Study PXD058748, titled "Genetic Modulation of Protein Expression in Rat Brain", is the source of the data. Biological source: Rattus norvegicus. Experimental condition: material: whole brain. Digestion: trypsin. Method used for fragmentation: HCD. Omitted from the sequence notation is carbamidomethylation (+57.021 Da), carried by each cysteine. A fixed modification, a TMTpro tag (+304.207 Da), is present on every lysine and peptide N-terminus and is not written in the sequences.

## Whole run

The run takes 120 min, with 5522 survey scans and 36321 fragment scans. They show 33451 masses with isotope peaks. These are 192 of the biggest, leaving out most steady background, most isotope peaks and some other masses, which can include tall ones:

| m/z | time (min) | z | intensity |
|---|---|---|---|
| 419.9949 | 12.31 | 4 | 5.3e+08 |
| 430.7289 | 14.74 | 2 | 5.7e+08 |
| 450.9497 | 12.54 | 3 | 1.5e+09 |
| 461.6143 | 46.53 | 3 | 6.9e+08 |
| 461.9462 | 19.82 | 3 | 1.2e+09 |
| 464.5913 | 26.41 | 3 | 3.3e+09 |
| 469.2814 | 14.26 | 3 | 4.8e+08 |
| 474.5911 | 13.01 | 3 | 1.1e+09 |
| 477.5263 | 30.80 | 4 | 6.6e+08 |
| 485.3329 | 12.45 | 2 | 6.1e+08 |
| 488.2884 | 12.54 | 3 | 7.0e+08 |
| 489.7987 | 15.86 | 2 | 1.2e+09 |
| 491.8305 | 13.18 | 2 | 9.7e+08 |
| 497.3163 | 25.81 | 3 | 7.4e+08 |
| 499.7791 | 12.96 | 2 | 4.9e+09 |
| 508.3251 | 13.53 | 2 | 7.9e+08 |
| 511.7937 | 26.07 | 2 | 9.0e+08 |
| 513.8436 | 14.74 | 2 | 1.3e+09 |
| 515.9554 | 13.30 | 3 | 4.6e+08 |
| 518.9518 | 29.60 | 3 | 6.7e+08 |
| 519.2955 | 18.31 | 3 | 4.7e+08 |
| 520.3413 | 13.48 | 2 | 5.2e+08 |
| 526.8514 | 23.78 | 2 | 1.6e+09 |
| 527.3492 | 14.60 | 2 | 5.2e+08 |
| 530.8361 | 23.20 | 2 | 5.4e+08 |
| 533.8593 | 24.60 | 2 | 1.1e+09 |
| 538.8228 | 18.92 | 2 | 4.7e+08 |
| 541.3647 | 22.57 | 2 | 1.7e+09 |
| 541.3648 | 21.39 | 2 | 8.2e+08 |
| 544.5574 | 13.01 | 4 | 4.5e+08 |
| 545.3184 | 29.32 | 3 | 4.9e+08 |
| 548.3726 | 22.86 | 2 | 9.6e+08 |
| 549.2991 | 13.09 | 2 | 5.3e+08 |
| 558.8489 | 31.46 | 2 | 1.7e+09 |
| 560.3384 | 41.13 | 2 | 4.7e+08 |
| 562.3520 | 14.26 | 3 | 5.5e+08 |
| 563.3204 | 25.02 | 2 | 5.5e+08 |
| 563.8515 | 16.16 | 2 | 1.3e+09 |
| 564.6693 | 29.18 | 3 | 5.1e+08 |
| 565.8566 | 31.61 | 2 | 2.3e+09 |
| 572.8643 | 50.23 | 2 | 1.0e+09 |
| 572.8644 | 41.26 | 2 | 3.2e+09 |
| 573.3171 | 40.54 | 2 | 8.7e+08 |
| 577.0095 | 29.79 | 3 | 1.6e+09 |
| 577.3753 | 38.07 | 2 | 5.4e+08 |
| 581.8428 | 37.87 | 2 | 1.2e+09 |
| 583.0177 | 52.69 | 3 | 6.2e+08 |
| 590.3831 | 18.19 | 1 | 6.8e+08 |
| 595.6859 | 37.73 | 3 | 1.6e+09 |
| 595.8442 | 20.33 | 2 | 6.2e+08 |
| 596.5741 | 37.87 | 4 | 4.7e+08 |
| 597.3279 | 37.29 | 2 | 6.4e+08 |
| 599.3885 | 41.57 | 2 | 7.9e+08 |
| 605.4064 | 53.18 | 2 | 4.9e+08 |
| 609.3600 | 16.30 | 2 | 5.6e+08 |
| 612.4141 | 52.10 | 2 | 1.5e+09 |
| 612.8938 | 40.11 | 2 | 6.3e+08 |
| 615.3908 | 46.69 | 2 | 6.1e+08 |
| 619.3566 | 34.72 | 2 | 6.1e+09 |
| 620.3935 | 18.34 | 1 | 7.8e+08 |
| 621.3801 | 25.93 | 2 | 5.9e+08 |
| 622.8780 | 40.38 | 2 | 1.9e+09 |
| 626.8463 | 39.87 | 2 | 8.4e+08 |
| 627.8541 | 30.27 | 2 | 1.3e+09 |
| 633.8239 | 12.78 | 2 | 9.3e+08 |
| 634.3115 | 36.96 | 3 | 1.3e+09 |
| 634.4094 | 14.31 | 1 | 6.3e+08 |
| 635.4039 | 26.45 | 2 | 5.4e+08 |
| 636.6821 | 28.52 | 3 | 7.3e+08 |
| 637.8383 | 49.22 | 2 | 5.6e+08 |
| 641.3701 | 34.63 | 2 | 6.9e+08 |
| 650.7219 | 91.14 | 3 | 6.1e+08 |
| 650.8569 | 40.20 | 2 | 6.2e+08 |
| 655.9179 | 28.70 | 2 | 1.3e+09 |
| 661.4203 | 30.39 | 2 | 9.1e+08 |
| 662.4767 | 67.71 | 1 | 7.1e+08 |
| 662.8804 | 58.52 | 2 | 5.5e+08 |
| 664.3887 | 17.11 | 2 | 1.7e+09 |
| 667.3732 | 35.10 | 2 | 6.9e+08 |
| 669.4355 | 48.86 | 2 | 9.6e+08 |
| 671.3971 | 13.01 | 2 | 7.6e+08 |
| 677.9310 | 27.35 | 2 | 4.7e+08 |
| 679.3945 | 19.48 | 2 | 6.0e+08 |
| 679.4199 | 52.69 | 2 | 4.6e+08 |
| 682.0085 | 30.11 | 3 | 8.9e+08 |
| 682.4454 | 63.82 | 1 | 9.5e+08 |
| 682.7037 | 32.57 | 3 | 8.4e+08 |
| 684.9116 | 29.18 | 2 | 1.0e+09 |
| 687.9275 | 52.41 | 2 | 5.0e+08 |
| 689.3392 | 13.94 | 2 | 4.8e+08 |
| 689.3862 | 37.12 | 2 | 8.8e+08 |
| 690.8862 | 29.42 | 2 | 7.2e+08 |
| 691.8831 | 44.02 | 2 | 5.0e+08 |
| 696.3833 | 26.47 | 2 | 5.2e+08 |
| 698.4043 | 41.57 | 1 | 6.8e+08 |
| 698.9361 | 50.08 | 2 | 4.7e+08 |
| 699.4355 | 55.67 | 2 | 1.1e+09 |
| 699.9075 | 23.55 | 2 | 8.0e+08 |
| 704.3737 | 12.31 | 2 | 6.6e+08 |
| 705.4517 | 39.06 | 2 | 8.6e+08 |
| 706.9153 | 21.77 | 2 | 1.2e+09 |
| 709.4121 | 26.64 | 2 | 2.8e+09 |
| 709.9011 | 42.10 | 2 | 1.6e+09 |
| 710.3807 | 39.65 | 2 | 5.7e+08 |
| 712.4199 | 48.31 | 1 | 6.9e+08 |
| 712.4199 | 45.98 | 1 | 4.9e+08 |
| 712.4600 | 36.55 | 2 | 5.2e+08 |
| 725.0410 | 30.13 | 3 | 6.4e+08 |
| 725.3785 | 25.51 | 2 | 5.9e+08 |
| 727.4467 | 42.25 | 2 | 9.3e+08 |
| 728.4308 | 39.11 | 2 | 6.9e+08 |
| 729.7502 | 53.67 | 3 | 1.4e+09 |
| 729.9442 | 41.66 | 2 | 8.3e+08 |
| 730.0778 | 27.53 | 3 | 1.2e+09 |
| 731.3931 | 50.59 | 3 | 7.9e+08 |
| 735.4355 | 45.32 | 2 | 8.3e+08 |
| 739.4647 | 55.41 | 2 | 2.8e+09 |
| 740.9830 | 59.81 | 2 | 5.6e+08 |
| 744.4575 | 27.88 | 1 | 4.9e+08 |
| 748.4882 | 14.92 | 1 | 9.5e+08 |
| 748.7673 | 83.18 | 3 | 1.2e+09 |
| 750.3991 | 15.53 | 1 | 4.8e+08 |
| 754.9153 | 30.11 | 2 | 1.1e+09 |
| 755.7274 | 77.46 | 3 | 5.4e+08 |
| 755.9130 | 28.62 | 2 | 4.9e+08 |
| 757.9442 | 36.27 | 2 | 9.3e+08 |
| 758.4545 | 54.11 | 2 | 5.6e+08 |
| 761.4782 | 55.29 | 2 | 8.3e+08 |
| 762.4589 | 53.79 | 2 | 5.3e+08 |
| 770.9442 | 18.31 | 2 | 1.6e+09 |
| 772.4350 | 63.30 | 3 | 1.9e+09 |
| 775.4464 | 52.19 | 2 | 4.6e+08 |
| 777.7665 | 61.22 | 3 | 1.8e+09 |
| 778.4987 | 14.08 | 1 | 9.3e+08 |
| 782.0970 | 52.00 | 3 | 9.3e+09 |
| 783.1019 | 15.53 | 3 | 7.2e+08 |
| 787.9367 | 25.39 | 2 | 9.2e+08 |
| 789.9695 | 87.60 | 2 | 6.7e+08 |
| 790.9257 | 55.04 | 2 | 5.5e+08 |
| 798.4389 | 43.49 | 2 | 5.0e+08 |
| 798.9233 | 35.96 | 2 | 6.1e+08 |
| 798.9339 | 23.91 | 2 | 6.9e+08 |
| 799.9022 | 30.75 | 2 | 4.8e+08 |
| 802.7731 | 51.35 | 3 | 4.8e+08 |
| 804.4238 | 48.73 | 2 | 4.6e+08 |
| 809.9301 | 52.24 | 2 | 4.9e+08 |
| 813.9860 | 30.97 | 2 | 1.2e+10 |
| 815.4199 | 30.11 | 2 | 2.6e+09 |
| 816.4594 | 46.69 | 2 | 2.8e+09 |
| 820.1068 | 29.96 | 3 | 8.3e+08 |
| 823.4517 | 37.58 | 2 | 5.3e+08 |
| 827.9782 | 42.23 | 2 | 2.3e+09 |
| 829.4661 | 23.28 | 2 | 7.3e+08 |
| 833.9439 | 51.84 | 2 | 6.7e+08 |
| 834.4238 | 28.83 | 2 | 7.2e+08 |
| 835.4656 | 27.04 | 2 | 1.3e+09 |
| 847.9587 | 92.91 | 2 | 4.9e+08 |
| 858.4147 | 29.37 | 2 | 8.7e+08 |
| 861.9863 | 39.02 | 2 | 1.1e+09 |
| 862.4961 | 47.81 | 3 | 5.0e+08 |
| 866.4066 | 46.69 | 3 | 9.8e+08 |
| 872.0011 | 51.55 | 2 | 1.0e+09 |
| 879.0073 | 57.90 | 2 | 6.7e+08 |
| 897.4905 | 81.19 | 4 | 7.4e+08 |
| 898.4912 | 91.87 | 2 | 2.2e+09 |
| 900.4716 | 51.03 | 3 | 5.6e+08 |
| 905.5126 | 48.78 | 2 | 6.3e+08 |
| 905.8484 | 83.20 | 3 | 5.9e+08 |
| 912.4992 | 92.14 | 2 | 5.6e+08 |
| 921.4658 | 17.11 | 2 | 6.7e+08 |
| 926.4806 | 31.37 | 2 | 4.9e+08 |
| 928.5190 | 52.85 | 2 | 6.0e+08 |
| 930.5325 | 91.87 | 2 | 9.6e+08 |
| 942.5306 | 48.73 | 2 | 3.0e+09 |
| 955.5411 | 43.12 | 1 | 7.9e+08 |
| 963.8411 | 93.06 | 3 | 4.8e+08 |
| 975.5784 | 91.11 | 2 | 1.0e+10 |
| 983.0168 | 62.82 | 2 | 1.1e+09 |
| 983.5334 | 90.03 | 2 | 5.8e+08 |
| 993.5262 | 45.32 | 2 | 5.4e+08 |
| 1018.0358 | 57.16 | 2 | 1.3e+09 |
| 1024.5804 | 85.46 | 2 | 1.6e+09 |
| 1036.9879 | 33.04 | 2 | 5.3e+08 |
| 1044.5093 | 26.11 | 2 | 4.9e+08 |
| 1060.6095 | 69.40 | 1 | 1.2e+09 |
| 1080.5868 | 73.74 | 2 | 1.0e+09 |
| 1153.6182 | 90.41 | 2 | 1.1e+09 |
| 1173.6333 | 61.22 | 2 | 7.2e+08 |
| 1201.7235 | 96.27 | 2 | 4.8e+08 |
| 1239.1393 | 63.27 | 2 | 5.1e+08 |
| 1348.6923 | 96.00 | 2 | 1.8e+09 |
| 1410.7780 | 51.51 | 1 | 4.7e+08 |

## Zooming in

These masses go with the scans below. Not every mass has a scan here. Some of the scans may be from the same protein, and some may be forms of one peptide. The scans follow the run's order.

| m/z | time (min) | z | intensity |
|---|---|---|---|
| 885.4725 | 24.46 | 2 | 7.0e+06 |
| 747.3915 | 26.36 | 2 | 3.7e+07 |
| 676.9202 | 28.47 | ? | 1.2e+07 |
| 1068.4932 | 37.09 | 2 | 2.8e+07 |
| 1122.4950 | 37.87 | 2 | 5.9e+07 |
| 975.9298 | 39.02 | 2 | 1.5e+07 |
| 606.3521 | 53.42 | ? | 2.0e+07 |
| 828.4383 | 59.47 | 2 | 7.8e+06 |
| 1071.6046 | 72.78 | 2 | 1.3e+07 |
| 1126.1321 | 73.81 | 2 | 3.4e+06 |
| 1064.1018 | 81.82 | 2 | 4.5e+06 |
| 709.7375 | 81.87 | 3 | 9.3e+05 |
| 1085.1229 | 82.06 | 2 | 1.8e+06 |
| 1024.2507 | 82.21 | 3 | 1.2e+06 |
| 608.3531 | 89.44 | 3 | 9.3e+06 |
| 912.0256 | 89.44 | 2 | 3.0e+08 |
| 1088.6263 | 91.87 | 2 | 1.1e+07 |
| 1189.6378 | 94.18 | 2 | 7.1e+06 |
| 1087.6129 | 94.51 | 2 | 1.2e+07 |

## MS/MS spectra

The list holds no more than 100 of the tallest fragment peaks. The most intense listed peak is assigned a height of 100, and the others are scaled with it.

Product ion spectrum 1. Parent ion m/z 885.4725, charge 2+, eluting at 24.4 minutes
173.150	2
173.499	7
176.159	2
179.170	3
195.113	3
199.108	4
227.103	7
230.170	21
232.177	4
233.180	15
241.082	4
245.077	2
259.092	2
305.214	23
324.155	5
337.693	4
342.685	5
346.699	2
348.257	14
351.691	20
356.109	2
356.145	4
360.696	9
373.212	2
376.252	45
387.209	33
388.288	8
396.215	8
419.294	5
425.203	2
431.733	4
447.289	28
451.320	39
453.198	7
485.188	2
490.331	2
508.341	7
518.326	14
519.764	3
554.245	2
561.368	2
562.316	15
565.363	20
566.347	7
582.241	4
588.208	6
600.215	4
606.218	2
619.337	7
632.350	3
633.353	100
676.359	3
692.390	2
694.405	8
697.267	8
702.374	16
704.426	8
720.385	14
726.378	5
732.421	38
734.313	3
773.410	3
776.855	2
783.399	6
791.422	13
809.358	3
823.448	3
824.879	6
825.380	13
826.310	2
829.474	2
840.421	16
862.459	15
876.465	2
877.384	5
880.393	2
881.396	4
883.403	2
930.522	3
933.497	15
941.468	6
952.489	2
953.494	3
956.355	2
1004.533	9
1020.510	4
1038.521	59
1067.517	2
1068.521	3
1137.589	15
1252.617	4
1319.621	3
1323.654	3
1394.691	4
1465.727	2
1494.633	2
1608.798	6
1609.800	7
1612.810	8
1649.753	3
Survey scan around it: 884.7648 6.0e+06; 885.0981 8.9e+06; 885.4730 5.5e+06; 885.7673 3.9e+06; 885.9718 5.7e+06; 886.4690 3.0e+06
Matched peaks: 451.320 (y1 +K); 566.347 (y2 +D); 726.378 (y3 +C); 783.399 (y4 +G); 840.421 (y5 +G); 941.468 (y6 +T); 1038.521 (y7 +P); 519.764 (y7(2+)); 1137.589 (y8 +V); 1252.617 (y9 +D); 1323.654 (y10 +A); 1394.691 (y11 +A); 376.252 (b1 +A); 447.289 (b2 +A); 518.326 (b3 +A); 633.353 (b4 +D); 732.421 (b5 +V); 829.474 (b6 +P); 930.522 (b7 +T); 1319.621 (b11); 1020.510 (y7-H2O); 348.257 (a1); 419.294 (a2); 490.331 (a3); 704.426 (a5); 876.465 (p-H2O(2+)); 199.108 (PT internal); 588.208 (PTGGCD internal); 305.214 (cleaved tag)
Call: AAADVPTGGCDK - 99%
Source protein: non-specific serine/threonine protein kinase (rCG_54042, A6JB87)
Probable second peptide in the scan: AADGTAAAAPPEEEDEEEGGK [z=3] - 508.341 (y2); 562.316 (b3); 565.363 (y3); 619.337 (b4); 694.405 (y4); 720.385 (b5); 791.422 (b6); 823.448 (y5); 862.459 (b7); 933.497 (b8); 952.489 (y6); 1004.533 (b9); 1067.517 (y7)

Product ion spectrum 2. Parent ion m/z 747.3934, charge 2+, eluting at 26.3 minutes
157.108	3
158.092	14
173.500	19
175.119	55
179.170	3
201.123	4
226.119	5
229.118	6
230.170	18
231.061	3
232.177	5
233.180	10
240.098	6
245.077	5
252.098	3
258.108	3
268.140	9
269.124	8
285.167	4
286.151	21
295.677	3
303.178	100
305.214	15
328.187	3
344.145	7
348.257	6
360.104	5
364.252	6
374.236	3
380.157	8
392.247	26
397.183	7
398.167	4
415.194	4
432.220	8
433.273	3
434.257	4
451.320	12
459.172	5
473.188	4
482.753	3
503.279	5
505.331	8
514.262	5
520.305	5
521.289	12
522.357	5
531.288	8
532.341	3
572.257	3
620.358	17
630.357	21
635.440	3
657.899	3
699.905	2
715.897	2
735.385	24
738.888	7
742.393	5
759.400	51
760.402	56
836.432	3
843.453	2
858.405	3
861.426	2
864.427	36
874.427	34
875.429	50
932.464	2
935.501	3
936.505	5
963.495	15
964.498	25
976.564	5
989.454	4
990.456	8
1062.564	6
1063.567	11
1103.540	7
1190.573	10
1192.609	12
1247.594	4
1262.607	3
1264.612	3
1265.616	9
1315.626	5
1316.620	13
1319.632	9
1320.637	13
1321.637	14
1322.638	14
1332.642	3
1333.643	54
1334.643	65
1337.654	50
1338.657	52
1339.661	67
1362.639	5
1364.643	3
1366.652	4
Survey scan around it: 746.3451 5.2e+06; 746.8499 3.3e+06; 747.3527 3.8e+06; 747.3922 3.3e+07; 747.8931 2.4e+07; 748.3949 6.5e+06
Matched peaks: 175.119 (y1 +R); 303.178 (y2 +Q); 432.220 (y3 +E); 531.288 (y4 +V); 630.357 (y5 +V); 759.400 (y6 +E); 874.427 (y7 +D); 989.454 (y8 +D); 392.247 (b1 +S); 505.331 (b2 +I); 620.358 (b3 +D); 735.385 (b4 +D); 864.427 (b5 +E); 963.495 (b6 +V); 1062.564 (b7 +V); 157.108 (y1-H2O); 158.092 (y1-NH3); 285.167 (y2-H2O); 286.151 (y2-NH3); 415.194 (y3-NH3); 514.262 (y4-NH3); 364.252 (a1); 836.432 (a5); 935.501 (a6); 328.187 (EVV internal); 344.145 (IDD internal); 360.104 (DDE internal); 459.172 (DDEV internal); 473.188 (IDDE internal); 305.214 (cleaved tag)
Call: SIDDEVVEQR - 99%
Source protein: 5'-AMP-activated protein kinase catalytic subunit alpha-2 (Prkaa2, Q09137)

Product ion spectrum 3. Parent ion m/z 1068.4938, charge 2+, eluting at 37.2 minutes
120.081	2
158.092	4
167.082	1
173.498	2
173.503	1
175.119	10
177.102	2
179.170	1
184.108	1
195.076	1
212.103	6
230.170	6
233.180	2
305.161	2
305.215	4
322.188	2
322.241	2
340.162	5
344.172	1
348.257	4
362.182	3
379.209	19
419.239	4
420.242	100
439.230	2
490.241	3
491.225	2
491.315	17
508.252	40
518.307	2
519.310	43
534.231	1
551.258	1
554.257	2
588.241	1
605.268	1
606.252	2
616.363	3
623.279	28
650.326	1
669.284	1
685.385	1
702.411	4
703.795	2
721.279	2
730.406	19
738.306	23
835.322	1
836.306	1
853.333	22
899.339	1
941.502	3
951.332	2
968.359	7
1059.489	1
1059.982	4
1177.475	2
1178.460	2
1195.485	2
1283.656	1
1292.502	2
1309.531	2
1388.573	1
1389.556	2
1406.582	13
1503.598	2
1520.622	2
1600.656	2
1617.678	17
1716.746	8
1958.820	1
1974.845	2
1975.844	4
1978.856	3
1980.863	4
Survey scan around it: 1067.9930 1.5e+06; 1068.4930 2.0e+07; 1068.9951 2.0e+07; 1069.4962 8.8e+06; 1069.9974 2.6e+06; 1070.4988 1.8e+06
Matched peaks: 175.119 (y1 +R); 322.188 (y2 +F); 379.209 (y3 +G); 508.252 (y4 +E); 623.279 (y5 +D); 738.306 (y6 +D); 853.333 (y7 +D); 968.359 (y8 +D); 1195.485 (y10 +QV); 1309.531 (y11 +N); 1406.582 (y12 +P); 703.795 (y12(2+)); 1520.622 (y13 +N); 1617.678 (y14 +P); 1716.746 (y15 +V); 420.242 (b1 +D); 519.310 (b2 +V); 616.363 (b3 +P); 730.406 (b4 +N); 941.502 (b6 +PN); 1283.656 (b9 +QVD); 158.092 (y1-NH3); 305.161 (y2-NH3); 362.182 (y3-NH3); 490.241 (y4-H2O); 491.225 (y4-NH3); 605.268 (y5-H2O); 606.252 (y5-NH3); 721.279 (y6-NH3); 835.322 (y7-H2O); 836.306 (y7-NH3); 951.332 (y8-NH3); 1177.475 (y10-H2O); 1178.460 (y10-NH3); 1292.502 (y11-NH3); 1388.573 (y12-H2O); 1389.556 (y12-NH3); 1503.598 (y13-NH3); 1600.656 (y14-NH3); 491.315 (a2); 702.411 (a4); 1059.489 (p-H2O(2+)); 1059.982 (p-NH3(2+)); 184.108 (PN-CO internal); 212.103 (PN internal); 340.162 (PNQ internal); 439.230 (PNQV internal); 551.258 (PNPNQ internal); 554.257 (PNQVD internal); 650.326 (PNPNQV internal); 669.284 (PNQVDD internal); 120.081 (immonium F); 305.215 (cleaved tag)
Call: DVPNPNQVDDDDEGFR - 99%
Source protein: Nuclear cap-binding protein subunit 1 (Ncbp1, Q56A27)

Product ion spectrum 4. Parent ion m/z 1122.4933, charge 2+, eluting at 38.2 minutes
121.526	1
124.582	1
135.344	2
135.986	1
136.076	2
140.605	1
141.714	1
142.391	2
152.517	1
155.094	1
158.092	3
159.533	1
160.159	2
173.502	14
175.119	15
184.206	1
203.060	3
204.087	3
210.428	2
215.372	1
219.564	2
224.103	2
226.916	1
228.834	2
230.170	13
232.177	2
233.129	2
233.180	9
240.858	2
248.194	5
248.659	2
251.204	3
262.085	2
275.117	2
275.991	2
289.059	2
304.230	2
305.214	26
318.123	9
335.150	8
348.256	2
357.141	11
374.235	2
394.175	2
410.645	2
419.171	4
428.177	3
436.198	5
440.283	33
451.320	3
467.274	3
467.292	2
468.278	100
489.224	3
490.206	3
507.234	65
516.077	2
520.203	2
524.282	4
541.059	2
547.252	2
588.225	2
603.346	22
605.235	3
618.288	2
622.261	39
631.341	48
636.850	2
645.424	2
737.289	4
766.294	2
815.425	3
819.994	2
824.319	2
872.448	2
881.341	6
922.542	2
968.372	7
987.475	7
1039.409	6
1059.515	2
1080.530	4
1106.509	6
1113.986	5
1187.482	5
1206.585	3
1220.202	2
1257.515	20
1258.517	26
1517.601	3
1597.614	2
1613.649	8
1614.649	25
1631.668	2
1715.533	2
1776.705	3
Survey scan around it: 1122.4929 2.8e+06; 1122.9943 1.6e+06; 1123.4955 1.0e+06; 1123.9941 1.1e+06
Matched peaks: 175.119 (y1 +R); 335.150 (y2 +C); 436.198 (y3 +T); 507.234 (y4 +A); 622.261 (y5 +D); 737.289 (y6 +D); 824.319 (y7 +S); 881.341 (y8 +G); 968.372 (y9 +S); 1039.409 (y10 +A); 520.203 (y10(2+)); 1257.515 (y12 +AF); 1613.649 (y16); 1776.705 (y17 +Y); 468.278 (b1 +Y); 631.341 (b2 +Y); 815.425 (b4 +PS); 872.448 (b5 +G); 987.475 (b6 +D); 158.092 (y1-NH3); 318.123 (y2-NH3); 419.171 (y3-NH3); 489.224 (y4-H2O); 490.206 (y4-NH3); 605.235 (y5-NH3); 440.283 (a1); 603.346 (a2); 1113.986 (p-NH3(2+)); 262.085 (TC internal); 357.141 (PSGD internal); 428.177 (PSGDA internal); 136.076 (immonium Y); 305.214 (cleaved tag); 1258.517 (y12+i)
Call: YYPSGDAFASGSDDATCR - 99%
Source protein: Guanine nucleotide-binding protein subunit beta-5 (Gnb5, P62882)

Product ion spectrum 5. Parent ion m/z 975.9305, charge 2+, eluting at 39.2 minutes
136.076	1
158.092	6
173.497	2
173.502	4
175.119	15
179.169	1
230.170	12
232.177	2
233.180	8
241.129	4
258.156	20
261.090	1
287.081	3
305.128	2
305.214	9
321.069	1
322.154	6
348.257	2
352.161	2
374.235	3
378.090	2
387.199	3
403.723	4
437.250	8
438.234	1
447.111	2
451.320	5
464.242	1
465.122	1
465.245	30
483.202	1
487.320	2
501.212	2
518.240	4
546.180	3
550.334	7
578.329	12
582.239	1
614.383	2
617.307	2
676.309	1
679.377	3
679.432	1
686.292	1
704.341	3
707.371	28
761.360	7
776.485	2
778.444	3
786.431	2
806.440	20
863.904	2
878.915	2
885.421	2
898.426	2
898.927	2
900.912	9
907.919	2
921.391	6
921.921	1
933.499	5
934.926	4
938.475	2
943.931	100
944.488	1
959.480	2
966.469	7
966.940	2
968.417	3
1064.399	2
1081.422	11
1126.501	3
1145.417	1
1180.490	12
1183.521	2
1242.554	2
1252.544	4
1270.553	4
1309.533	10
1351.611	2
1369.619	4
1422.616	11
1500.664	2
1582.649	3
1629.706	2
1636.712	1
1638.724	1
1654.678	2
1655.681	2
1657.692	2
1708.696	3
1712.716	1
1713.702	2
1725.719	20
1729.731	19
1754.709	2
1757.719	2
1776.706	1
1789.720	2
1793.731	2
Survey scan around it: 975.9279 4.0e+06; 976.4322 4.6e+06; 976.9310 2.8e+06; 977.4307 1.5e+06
Matched peaks: 175.119 (y1 +R); 322.154 (y2 +M(+15.99)); 582.239 (y4 +ME); 1145.417 (y9); 465.245 (b1 +C); 578.329 (b2 +I); 707.371 (b3 +E); 806.440 (b4 +V); 966.469 (b5 +C); 1126.501 (b6 +C); 1183.521 (b7 +G); 1270.553 (b8 +S); 1369.619 (b9 +V); 1500.664 (b10 +M); 1629.706 (b11 +E); 158.092 (y1-NH3); 258.156 (y2-CH4SO); 305.128 (y2-NH3); 387.199 (y3-CH4SO); 518.240 (y4-CH4SO); 617.307 (y5-CH4SO); 704.341 (y6-CH4SO); 761.360 (y7-CH4SO); 921.391 (y8-CH4SO); 1081.422 (y9-CH4SO); 1180.490 (y10-CH4SO); 1309.533 (y11-CH4SO); 1422.616 (y12-CH4SO); 1252.544 (b8-H2O); 1351.611 (b9-H2O); 437.250 (a1); 550.334 (a2); 679.377 (a3); 778.444 (a4); 938.475 (a5); 1242.554 (a8); 943.931 (p-CH4SO(2+)); 378.090 (CCG internal); 465.122 (CCGS internal); 305.214 (cleaved tag)
Call: CIEVCCGSVMEM(+15.99)R - 99%
Source protein: Sodium/potassium-transporting ATPase subunit alpha-1 (Atp1a1, P06685)

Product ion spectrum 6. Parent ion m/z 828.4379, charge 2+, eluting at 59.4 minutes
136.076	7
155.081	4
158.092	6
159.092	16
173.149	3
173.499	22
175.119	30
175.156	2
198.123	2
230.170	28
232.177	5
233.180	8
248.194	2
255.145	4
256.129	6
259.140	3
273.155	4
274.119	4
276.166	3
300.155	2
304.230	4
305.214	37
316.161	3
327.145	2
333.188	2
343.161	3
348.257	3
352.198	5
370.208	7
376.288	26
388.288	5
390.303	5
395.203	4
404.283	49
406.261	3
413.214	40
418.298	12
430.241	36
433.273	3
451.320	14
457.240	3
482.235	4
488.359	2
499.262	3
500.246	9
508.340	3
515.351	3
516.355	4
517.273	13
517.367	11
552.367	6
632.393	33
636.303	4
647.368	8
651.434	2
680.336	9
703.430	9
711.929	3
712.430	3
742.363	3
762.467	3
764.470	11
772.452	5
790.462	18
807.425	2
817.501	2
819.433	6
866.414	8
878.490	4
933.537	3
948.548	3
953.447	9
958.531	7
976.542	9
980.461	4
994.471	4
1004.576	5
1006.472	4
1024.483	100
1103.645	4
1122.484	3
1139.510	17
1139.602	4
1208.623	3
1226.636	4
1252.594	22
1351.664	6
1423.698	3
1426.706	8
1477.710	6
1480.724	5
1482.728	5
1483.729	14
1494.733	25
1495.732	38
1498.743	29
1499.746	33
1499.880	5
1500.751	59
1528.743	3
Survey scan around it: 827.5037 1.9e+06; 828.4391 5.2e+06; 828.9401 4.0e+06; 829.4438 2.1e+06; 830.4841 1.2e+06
Matched peaks: 175.119 (y1 +R); 276.166 (y2 +T); 333.188 (y3 +G); 430.241 (y4 +P); 517.273 (y5 +S); 680.336 (y6 +Y); 866.414 (y7 +W); 953.447 (y8 +S); 1024.483 (y9 +A); 1139.510 (y10 +D); 1252.594 (y11 +L); 404.283 (b1 +V); 517.367 (b2 +L); 632.393 (b3 +D); 703.430 (b4 +A); 790.462 (b5 +S); 976.542 (b6 +W); 1139.602 (b7 +Y); 1226.636 (b8 +S); 158.092 (y1-NH3); 259.140 (y2-NH3); 316.161 (y3-NH3); 413.214 (y4-NH3); 499.262 (y5-H2O); 500.246 (y5-NH3); 1006.472 (y9-H2O); 1122.484 (y10-NH3); 772.452 (b5-H2O); 958.531 (b6-H2O); 1208.623 (b8-H2O); 376.288 (a1); 762.467 (a5); 948.548 (a6); 819.433 (p-H2O(2+)); 155.081 (PG internal); 256.129 (PGT internal); 274.119 (SW internal); 300.155 (LDA internal); 343.161 (SPGT internal); 136.076 (immonium Y); 159.092 (immonium W); 305.214 (cleaved tag)
Call: VLDASWYSPGTR - 99%
Source protein: Thiosulfate sulfurtransferase (Tst, P24329)

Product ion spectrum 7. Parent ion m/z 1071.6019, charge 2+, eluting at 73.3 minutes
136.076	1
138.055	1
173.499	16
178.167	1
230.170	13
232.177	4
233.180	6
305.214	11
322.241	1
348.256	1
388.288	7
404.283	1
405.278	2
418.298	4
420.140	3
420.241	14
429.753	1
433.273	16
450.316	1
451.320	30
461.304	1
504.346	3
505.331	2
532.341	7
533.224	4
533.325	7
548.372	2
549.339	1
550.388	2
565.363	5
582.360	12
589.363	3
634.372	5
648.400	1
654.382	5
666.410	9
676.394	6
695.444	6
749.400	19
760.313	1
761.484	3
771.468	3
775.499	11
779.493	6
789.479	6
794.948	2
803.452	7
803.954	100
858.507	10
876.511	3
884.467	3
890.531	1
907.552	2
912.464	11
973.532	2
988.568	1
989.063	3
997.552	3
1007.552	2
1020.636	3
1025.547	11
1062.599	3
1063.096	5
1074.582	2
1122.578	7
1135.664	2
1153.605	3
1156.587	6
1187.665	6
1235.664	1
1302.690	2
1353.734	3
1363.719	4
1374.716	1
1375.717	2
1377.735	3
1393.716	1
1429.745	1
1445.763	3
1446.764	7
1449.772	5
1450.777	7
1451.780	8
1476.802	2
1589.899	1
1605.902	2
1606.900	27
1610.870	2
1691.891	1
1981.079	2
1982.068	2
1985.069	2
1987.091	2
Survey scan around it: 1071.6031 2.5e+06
Matched peaks: 451.320 (y1 +K); 565.363 (y2 +N); 666.410 (y3 +T); 779.493 (y4 +L); 907.552 (y5 +Q); 1020.636 (y6 +L); 1135.664 (y7 +D); 1353.734 (y9 +SM); 1610.870 (y12 +GSI); 433.273 (b1 +Q); 532.341 (b2 +V); 589.363 (b3 +G); 676.394 (b4 +S); 789.479 (b5 +I); 876.511 (b6 +S); 1007.552 (b7 +M); 1122.578 (b8 +D); 1235.664 (b9 +L); 1363.719 (b10 +Q); 1476.802 (b11 +L); 1691.891 (b13 +TN); 648.400 (y3-H2O); 761.484 (y4-H2O); 890.531 (y5-NH3); 771.468 (b5-H2O); 858.507 (b6-H2O); 405.278 (a1); 504.346 (a2); 1062.599 (p-H2O(2+)); 1063.096 (p-NH3(2+)); 305.214 (cleaved tag)
Call: QVGSISMDLQLTNK - 90%
Source protein: AP-1 complex subunit beta-1 (Ap1b1, P52303)

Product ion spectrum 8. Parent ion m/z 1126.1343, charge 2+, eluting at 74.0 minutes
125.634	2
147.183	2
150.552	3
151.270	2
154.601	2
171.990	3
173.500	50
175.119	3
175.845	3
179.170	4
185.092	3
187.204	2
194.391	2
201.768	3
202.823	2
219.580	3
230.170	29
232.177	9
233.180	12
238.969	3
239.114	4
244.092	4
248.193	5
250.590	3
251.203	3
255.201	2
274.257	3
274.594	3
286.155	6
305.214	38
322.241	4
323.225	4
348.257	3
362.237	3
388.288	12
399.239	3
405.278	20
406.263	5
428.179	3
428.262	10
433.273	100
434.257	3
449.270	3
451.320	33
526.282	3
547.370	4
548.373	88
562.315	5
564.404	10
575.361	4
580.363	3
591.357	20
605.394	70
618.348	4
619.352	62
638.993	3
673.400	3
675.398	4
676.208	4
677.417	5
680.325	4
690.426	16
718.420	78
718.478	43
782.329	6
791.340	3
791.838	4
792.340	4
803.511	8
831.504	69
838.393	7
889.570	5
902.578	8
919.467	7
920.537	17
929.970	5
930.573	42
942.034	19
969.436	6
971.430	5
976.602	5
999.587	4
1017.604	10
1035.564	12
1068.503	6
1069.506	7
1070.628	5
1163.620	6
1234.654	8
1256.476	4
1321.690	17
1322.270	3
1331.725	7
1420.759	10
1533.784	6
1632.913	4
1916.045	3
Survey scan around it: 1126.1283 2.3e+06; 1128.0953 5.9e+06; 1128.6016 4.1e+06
Matched peaks: 451.320 (y1 +K); 548.373 (y2 +P); 605.394 (y3 +G); 718.478 (y4 +L); 920.537 (y6 +SD); 1035.564 (y7 +D); 1163.620 (y8 +Q); 1234.654 (y9 +A); 1321.690 (y10 +S); 1420.759 (y11 +V); 1632.913 (y13 +VL); 433.273 (b1 +Q); 619.352 (b2 +W); 718.420 (b3 +V); 831.504 (b4 +L); 930.573 (b5 +V); 1017.604 (b6 +S); 1331.725 (b9 +AQD); 1533.784 (b11 +SD); 999.587 (b6-H2O); 1070.628 (b7-H2O); 405.278 (a1); 591.357 (a2); 690.426 (a3); 803.511 (a4); 902.578 (a5); 244.092 (QD internal); 286.155 (WV internal); 399.239 (WVL internal); 305.214 (cleaved tag)
Call: QWVLVSAQDSDLGPK - 99%
Source protein: F-box and WD-40 domain protein 17 (Fbxw17, D3Z9G1)

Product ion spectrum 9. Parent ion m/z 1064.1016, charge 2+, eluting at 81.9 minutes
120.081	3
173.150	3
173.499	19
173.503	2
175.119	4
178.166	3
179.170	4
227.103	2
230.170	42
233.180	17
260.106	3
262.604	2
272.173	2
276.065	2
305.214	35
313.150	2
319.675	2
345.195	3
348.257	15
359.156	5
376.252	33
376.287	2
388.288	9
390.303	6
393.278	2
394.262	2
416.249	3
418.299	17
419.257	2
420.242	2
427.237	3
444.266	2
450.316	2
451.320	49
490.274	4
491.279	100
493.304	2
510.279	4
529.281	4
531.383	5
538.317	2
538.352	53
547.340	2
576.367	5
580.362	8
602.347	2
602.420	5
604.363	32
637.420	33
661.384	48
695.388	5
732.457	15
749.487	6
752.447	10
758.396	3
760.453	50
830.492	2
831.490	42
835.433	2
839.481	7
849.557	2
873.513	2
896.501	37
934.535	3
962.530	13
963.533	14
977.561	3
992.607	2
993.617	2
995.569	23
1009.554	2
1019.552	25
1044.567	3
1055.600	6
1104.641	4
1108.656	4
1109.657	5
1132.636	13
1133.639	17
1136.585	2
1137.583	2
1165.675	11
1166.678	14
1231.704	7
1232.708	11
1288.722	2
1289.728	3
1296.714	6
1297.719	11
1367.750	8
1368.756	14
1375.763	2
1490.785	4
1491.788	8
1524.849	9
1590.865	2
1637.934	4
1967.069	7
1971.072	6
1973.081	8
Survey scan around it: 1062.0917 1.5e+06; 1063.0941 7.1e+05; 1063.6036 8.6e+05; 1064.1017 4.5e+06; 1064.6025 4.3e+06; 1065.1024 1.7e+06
Matched peaks: 451.320 (y1 +K); 538.352 (y2 +S); 637.420 (y3 +V); 752.447 (y4 +D); 839.481 (y5 +S); 896.501 (y6 +G); 995.569 (y7 +V); 1108.656 (y8 +I); 1165.675 (y9 +G); 1296.714 (y10 +M); 1367.750 (y11 +A); 376.252 (b1 +A); 491.279 (b2 +D); 604.363 (b3 +I); 661.384 (b4 +G); 760.453 (b5 +V); 831.490 (b6 +A); 962.530 (b7 +M); 1019.552 (b8 +G); 1132.636 (b9 +I); 1231.704 (b10 +V); 1288.722 (b11 +G); 1375.763 (b12 +S); 1490.785 (b13 +D); 977.561 (y7-H2O); 348.257 (a1); 576.367 (a3); 732.457 (a5); 934.535 (a7); 1104.641 (a9); 260.106 (AMG internal); 359.156 (VGSD internal); 305.214 (cleaved tag); 963.533 (b7+i); 1109.657 (y8+i); 1133.639 (b9+i); 1166.678 (y9+i); 1289.728 (b11+i)
Call: ADIGVAMGIVGSDVSK - 99%
Source protein: Sodium/potassium-transporting ATPase subunit alpha-1 (Atp1a1, P06685)

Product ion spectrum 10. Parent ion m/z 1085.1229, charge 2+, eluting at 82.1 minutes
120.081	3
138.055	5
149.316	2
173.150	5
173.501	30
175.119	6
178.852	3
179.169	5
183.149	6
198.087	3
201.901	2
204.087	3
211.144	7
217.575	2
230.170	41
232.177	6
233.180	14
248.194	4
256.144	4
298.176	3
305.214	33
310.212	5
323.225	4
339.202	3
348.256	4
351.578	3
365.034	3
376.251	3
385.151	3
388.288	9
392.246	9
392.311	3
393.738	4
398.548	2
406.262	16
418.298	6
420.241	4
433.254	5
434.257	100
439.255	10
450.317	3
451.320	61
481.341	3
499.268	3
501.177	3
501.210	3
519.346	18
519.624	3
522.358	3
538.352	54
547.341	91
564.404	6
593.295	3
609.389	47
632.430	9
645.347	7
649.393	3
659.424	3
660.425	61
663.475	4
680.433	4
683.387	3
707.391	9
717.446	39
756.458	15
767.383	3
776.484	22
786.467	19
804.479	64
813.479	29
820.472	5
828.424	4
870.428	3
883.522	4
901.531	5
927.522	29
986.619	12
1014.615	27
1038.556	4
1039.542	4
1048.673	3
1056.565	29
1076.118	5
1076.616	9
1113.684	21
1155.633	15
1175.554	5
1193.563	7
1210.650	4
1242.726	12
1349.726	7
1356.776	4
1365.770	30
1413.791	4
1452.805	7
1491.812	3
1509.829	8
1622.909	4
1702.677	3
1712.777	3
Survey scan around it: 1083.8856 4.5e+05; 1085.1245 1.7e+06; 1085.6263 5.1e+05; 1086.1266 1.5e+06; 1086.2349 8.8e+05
Matched peaks: 451.320 (y1 +K); 538.352 (y2 +S); 609.389 (y3 +A); 756.458 (y4 +F); 813.479 (y5 +G); 927.522 (y6 +N); 1056.565 (y7 +E); 1155.633 (y8 +V); 1365.770 (y10 +PL); 683.387 (y10(2+)); 1452.805 (y11 +S); 1509.829 (y12 +G); 1622.909 (y13 +L); 434.257 (b1 +E); 547.341 (b2 +L); 660.425 (b3 +L); 717.446 (b4 +G); 804.479 (b5 +S); 901.531 (b6 +P); 1014.615 (b7 +L); 1113.684 (b8 +V); 1242.726 (b9 +E); 1356.776 (b10 +N); 1413.791 (b11 +G); 1038.556 (y7-H2O); 1039.542 (y7-NH3); 1491.812 (y12-H2O); 786.467 (b5-H2O); 883.522 (b6-H2O); 406.262 (a1); 519.346 (a2); 632.430 (a3); 776.484 (a5); 986.619 (a7); 1076.118 (p-H2O(2+)); 1076.616 (p-NH3(2+)); 183.149 (PL-CO internal); 211.144 (PL internal); 298.176 (SPL internal); 310.212 (PLV internal); 439.255 (PLVE internal); 120.081 (immonium F); 305.214 (cleaved tag)
Call: ELLGSPLVENGFASK - 99%
Source protein: E3 SUMO-protein ligase RanBP2 (Ranbp2, A0A8I5YC36)

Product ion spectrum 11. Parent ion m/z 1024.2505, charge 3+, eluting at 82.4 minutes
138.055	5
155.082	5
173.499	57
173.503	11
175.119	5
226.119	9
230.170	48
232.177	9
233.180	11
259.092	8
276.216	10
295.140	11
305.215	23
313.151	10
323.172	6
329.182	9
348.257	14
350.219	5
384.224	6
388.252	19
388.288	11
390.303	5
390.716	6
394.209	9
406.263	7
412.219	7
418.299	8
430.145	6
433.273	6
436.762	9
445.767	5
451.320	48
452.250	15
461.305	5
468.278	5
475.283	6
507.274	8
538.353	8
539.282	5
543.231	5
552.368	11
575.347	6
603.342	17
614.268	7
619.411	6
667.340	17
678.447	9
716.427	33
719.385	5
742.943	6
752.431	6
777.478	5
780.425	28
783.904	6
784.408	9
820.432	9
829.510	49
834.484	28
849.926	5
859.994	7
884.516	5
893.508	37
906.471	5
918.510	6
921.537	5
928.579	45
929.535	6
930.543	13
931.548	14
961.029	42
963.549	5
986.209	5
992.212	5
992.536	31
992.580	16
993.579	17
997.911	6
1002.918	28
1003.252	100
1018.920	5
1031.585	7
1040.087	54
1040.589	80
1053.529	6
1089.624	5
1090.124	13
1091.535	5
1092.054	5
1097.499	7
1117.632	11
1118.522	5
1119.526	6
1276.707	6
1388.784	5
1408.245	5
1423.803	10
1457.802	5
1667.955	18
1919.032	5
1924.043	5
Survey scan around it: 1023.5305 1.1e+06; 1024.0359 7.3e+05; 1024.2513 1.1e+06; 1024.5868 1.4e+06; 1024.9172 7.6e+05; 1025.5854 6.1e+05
Matched peaks: 451.320 (y1 +K); 552.368 (y2 +T); 777.478 (y4 +PQ); 1117.632 (y7 +PWG); 1667.955 (y12); 1040.087 (y17(2+)); 452.250 (b1 +M(+15.99)); 539.282 (b2 +S); 667.340 (b3 +Q); 780.425 (b4 +L); 893.508 (b5 +L); 992.580 (b6 +V); 1089.624 (b7 +P); 475.283 (b2-CH4SO); 603.342 (b3-CH4SO); 716.427 (b4-CH4SO); 829.510 (b5-CH4SO); 928.579 (b6-CH4SO); 752.431 (a4); 1002.918 (p-CH4SO(3+)); 226.119 (PGA internal); 313.151 (PGAS internal); 329.182 (SQL internal); 412.219 (PGASV internal); 305.215 (cleaved tag); 993.579 (b6+i); 1040.589 (y17(2+)+i)
Call: M(+15.99)SQLLVPGASVPSPLRPWGPQTK - 98%
Source protein: Synapsin-3 (Syn3, O70441)

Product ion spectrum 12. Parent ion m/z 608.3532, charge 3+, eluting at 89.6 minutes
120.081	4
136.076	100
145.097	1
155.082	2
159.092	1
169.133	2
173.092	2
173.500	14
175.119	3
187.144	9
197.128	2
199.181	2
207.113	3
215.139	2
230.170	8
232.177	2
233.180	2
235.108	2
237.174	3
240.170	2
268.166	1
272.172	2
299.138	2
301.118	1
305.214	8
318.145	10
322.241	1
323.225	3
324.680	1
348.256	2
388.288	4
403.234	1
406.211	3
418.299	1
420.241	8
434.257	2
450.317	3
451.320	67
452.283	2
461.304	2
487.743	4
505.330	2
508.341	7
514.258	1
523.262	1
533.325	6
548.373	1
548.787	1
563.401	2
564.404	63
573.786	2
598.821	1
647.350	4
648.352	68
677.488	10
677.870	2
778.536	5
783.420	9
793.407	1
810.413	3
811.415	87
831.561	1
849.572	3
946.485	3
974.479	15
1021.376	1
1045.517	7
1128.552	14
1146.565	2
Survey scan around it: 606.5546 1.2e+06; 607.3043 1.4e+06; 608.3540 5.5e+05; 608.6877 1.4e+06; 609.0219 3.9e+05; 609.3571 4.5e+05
Matched peaks: 451.320 (y1 +K); 564.404 (y2 +L); 677.488 (y3 +L); 778.536 (y4 +T); 849.572 (y5 +A); 420.241 (b1 +D); 533.325 (b2 +L); 648.352 (b3 +D); 811.415 (b4 +Y); 974.479 (b5 +Y); 1045.517 (b6 +A); 1146.565 (b7 +T); 831.561 (y5-H2O); 793.407 (b4-H2O); 1128.552 (b7-H2O); 505.330 (a2); 783.420 (a4); 946.485 (a5); 145.097 (AT-CO internal); 155.082 (AT-H2O internal); 173.092 (AT internal); 187.144 (TL-CO internal); 197.128 (TL-H2O internal); 207.113 (YA-CO internal); 215.139 (TL internal); 235.108 (YA internal); 136.076 (immonium Y); 305.214 (cleaved tag)
Call: DLDYYATLLK - 99%
Source protein: AP-1 complex subunit beta-1 (Ap1b1, P52303)

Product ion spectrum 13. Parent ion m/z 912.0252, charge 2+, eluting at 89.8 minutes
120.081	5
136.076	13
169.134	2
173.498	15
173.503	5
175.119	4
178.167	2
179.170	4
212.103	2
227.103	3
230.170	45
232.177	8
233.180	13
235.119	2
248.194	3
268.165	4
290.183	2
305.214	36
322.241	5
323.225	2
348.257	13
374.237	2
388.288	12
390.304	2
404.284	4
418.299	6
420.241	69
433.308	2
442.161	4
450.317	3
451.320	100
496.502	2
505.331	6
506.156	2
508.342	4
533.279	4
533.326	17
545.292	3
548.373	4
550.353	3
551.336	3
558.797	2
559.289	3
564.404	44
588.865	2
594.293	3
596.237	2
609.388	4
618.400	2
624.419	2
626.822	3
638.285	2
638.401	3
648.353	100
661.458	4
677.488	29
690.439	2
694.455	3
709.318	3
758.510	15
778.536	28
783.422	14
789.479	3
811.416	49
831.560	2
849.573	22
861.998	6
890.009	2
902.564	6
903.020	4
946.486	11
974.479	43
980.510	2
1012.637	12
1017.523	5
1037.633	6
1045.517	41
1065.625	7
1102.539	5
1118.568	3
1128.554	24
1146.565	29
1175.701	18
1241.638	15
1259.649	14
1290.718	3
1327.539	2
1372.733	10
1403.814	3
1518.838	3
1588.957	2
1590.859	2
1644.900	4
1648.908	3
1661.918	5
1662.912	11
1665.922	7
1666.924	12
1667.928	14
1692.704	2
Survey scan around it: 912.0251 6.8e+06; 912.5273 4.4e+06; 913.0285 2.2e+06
The same neutral mass as scan 12, at another charge and at about the same time. The peaks in common include scan 12's b5, b6, b7, y1, y2, y3, y4 and y5.
Matched peaks: 451.320 (y1 +K); 564.404 (y2 +L); 677.488 (y3 +L); 778.536 (y4 +T); 849.573 (y5 +A); 1012.637 (y6 +Y); 1175.701 (y7 +Y); 1290.718 (y8 +D); 1403.814 (y9 +L); 420.241 (b1 +D); 533.326 (b2 +L); 648.353 (b3 +D); 811.416 (b4 +Y); 974.479 (b5 +Y); 1045.517 (b6 +A); 1146.565 (b7 +T); 1259.649 (b8 +L); 1372.733 (b9 +L); 433.308 (y1-H2O); 831.560 (y5-H2O); 1128.554 (b7-H2O); 1241.638 (b8-H2O); 505.331 (a2); 783.422 (a4); 946.486 (a5); 1017.523 (a6); 1118.568 (a7); 903.020 (p-H2O(2+)); 442.161 (DYY internal); 136.076 (immonium Y); 305.214 (cleaved tag)
Call: DLDYYATLLK - 99%
Source protein: AP-1 complex subunit beta-1 (Ap1b1, P52303)

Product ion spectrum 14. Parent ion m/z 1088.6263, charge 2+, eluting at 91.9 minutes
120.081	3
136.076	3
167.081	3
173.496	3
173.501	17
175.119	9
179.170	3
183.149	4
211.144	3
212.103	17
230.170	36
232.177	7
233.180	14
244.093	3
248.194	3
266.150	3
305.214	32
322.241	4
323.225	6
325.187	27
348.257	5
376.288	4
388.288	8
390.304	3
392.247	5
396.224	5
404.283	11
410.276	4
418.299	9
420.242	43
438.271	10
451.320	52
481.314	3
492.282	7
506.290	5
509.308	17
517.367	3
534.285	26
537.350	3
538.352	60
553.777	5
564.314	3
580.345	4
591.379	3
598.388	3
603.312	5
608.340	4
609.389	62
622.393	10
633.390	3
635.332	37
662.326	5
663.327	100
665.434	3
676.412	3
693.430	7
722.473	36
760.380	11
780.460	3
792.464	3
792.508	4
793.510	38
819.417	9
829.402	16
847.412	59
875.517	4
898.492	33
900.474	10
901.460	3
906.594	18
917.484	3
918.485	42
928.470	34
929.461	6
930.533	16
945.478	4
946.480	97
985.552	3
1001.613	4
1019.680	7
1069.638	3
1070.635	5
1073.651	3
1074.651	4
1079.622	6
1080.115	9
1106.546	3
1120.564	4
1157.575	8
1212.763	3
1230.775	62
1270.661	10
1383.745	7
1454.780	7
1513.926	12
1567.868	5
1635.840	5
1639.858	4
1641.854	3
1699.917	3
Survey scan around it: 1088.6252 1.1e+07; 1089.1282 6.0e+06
Matched peaks: 451.320 (y1 +K); 538.352 (y2 +S); 609.389 (y3 +A); 722.473 (y4 +L); 793.510 (y5 +A); 906.594 (y6 +L); 1019.680 (y7 +L); 1230.775 (y9 +PN); 1513.926 (y12 +PSV); 420.242 (b1 +D); 534.285 (b2 +N); 663.327 (b3 +E); 760.380 (b4 +P); 847.412 (b5 +S); 946.480 (b6 +V); 1157.575 (b8 +PN); 1270.661 (b9 +L); 1383.745 (b10 +L); 1454.780 (b11 +A); 1567.868 (b12 +L); 591.379 (y3-H2O); 1212.763 (y9-H2O); 829.402 (b5-H2O); 928.470 (b6-H2O); 929.461 (b6-NH3); 392.247 (a1); 506.290 (a2); 635.332 (a3); 819.417 (a5); 918.485 (a6); 1079.622 (p-H2O(2+)); 1080.115 (p-NH3(2+)); 212.103 (PN internal); 244.093 (NE internal); 325.187 (PNL internal); 438.271 (PNLL internal); 509.308 (PNLLA internal); 608.340 (PSVPNL internal); 622.393 (PNLLAL internal); 305.214 (cleaved tag)
Call: DNEPSVPNLLALASK - 99%
Source protein: N-acetylated alpha-linked acidic dipeptidase-like 2 (Naaladl2, A0A8I6ACN8)

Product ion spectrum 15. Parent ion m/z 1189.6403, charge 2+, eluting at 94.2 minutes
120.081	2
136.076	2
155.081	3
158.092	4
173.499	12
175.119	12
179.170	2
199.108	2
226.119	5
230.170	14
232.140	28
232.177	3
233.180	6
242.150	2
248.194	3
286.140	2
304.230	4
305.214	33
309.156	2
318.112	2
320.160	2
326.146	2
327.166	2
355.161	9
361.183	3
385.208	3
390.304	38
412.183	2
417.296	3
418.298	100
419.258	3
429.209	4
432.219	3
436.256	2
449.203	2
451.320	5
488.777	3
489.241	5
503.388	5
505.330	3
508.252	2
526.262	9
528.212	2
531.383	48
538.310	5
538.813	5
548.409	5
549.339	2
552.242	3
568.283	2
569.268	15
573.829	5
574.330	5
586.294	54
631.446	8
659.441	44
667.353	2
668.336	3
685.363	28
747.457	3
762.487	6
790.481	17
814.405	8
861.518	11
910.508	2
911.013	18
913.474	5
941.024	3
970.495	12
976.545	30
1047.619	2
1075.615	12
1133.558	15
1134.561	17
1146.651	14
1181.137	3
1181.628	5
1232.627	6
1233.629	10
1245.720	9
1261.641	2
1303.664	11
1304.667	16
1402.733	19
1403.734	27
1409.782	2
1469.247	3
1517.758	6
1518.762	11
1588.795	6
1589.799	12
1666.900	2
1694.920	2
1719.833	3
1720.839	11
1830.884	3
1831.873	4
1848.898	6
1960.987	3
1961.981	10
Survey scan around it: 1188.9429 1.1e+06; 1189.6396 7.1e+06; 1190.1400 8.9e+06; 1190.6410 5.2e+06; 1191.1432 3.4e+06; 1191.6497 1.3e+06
Matched peaks: 175.119 (y1 +R); 232.140 (y2 +G); 361.183 (y3 +E); 432.219 (y4 +A); 489.241 (y5 +G); 586.294 (y6 +P); 685.363 (y7 +V); 814.405 (y8 +E); 913.474 (y9 +V); 970.495 (y10 +G); 1133.558 (y11 +Y); 1232.627 (y12 +V); 1303.664 (y13 +A); 1402.733 (y14 +V); 1517.758 (y15 +D); 1588.795 (y16 +A); 1719.833 (y17 +M); 1960.987 (y19 +LQ); 418.298 (b1 +L); 531.383 (b2 +L); 659.441 (b3 +Q); 790.481 (b4 +M); 861.518 (b5 +A); 976.545 (b6 +D); 1075.615 (b7 +V); 1146.651 (b8 +A); 1245.720 (b9 +V); 158.092 (y1-NH3); 568.283 (y6-H2O); 569.268 (y6-NH3); 667.353 (y7-H2O); 668.336 (y7-NH3); 1830.884 (y18-NH3); 390.304 (a1); 503.388 (a2); 631.446 (a3); 762.487 (a4); 1047.619 (a7); 155.081 (PG internal); 226.119 (PGA internal); 242.150 (LQ internal); 286.140 (ADV internal); 318.112 (MAD internal); 320.160 (VYG internal); 355.161 (PGAE internal); 385.208 (DVAV internal); 412.183 (PGAEG internal); 449.203 (YGVE internal); 136.076 (immonium Y); 305.214 (cleaved tag); 1134.561 (y11+i); 1304.667 (y13+i); 1403.734 (y14+i); 1831.873 (y18-NH3+i)
Call: LLQMADVAVYGVEVPGAEGR - 99%
Source protein: Arachidonate--CoA ligase (Slc27a4, A6JTS4)

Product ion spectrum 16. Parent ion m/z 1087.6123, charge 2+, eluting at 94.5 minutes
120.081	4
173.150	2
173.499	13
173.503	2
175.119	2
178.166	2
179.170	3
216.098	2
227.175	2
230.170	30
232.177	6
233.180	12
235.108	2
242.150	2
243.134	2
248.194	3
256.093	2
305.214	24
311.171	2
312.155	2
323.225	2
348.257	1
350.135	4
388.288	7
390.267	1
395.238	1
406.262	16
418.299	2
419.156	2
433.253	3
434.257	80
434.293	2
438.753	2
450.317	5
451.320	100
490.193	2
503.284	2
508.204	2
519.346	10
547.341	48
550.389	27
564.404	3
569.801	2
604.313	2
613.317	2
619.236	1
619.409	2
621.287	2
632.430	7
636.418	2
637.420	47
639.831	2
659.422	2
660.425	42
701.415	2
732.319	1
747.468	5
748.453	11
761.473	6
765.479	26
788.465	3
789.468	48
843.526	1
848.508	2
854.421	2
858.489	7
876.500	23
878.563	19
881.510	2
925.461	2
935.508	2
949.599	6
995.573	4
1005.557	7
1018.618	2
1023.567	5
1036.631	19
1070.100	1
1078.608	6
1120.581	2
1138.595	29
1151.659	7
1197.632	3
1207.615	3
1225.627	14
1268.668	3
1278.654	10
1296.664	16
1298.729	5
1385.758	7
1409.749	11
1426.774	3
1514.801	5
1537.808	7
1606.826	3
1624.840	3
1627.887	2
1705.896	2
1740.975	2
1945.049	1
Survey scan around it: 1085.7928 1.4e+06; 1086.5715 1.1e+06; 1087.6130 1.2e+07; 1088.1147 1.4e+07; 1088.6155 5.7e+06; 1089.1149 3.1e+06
Matched peaks: 451.320 (y1 +K); 550.389 (y2 +V); 637.420 (y3 +S); 765.479 (y4 +Q); 878.563 (y5 +L); 949.599 (y6 +A); 1036.631 (y7 +S); 1151.659 (y8 +D); 1298.729 (y9 +F); 1385.758 (y10 +S); 1514.801 (y11 +E); 1627.887 (y12 +L); 1740.975 (y13 +L); 434.257 (b1 +E); 547.341 (b2 +L); 660.425 (b3 +L); 789.468 (b4 +E); 876.500 (b5 +S); 1023.567 (b6 +F); 1138.595 (b7 +D); 1225.627 (b8 +S); 1296.664 (b9 +A); 1409.749 (b10 +L); 1537.808 (b11 +Q); 1624.840 (b12 +S); 434.293 (y1-NH3); 619.409 (y3-H2O); 747.468 (y4-H2O); 748.453 (y4-NH3); 1018.618 (y7-H2O); 858.489 (b5-H2O); 1005.557 (b6-H2O); 1120.581 (b7-H2O); 1207.615 (b8-H2O); 1278.654 (b9-H2O); 1606.826 (b12-H2O); 1705.896 (b13-H2O); 406.262 (a1); 519.346 (a2); 632.430 (a3); 761.473 (a4); 848.508 (a5); 995.573 (a6); 1197.632 (a8); 1268.668 (a9); 1078.608 (p-H2O(2+)); 216.098 (QS internal); 227.175 (LL internal); 235.108 (SF internal); 242.150 (LQ internal); 243.134 (LE internal); 350.135 (SFD internal); 120.081 (immonium F); 305.214 (cleaved tag)
Call: ELLESFDSALQSVK - 99%
Source protein: E3 SUMO-protein ligase RanBP2 (Ranbp2, A0A8I5YC36)

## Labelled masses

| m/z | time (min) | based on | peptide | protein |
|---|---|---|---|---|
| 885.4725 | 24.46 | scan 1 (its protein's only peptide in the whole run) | AAADVPTGGCDK | non-specific serine/threonine protein kinase (A6JB87) (rests on one peptide) |
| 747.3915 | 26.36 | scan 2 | SIDDEVVEQR | Prkaa2 |
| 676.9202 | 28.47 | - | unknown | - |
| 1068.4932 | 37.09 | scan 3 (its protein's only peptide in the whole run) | DVPNPNQVDDDDEGFR | Ncbp1 (rests on one peptide) |
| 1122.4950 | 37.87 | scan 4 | YYPSGDAFASGSDDATCR | Gnb5 |
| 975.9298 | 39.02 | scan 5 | CIEVCCGSVMEM(+15.99)R | Atp1a1 |
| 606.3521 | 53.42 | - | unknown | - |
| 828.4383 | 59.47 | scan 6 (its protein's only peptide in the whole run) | VLDASWYSPGTR | Tst (rests on one peptide) |
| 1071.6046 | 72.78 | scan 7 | QVGSISMDLQLTNK | Ap1b1 |
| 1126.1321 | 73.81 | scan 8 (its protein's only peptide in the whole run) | QWVLVSAQDSDLGPK | Fbxw17 (rests on one peptide) |
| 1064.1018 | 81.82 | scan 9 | ADIGVAMGIVGSDVSK | Atp1a1 |
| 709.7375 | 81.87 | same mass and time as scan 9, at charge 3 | ADIGVAMGIVGSDVSK | Atp1a1 |
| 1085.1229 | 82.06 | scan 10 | ELLGSPLVENGFASK | Ranbp2 |
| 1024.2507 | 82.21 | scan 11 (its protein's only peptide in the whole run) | M(+15.99)SQLLVPGASVPSPLRPWGPQTK | Syn3 (rests on one peptide) |
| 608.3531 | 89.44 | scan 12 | DLDYYATLLK | Ap1b1 |
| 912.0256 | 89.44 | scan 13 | DLDYYATLLK | Ap1b1 |
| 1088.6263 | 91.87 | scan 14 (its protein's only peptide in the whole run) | DNEPSVPNLLALASK | Naaladl2 (rests on one peptide) |
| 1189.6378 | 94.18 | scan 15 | LLQMADVAVYGVEVPGAEGR | Slc27a4 |
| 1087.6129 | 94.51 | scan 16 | ELLESFDSALQSVK | Ranbp2 |

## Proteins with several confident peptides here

- Scans 5 and 9: 2 peptides of Sodium/potassium-transporting ATPase subunit alpha-1 (Atp1a1, P06685). These scans cover residues 459-471 and 728-743 of its 1023 residues.
- Scans 7, 12 and 13: 2 peptides of AP-1 complex subunit beta-1 (Ap1b1, P52303). These scans cover residues 273-282 and 744-757 of its 949 residues.
- Scans 10 and 16: 2 peptides of E3 SUMO-protein ligase RanBP2 (Ranbp2, A0A8I5YC36). These scans cover residues 257-270 and 1379-1393 of its 3114 residues.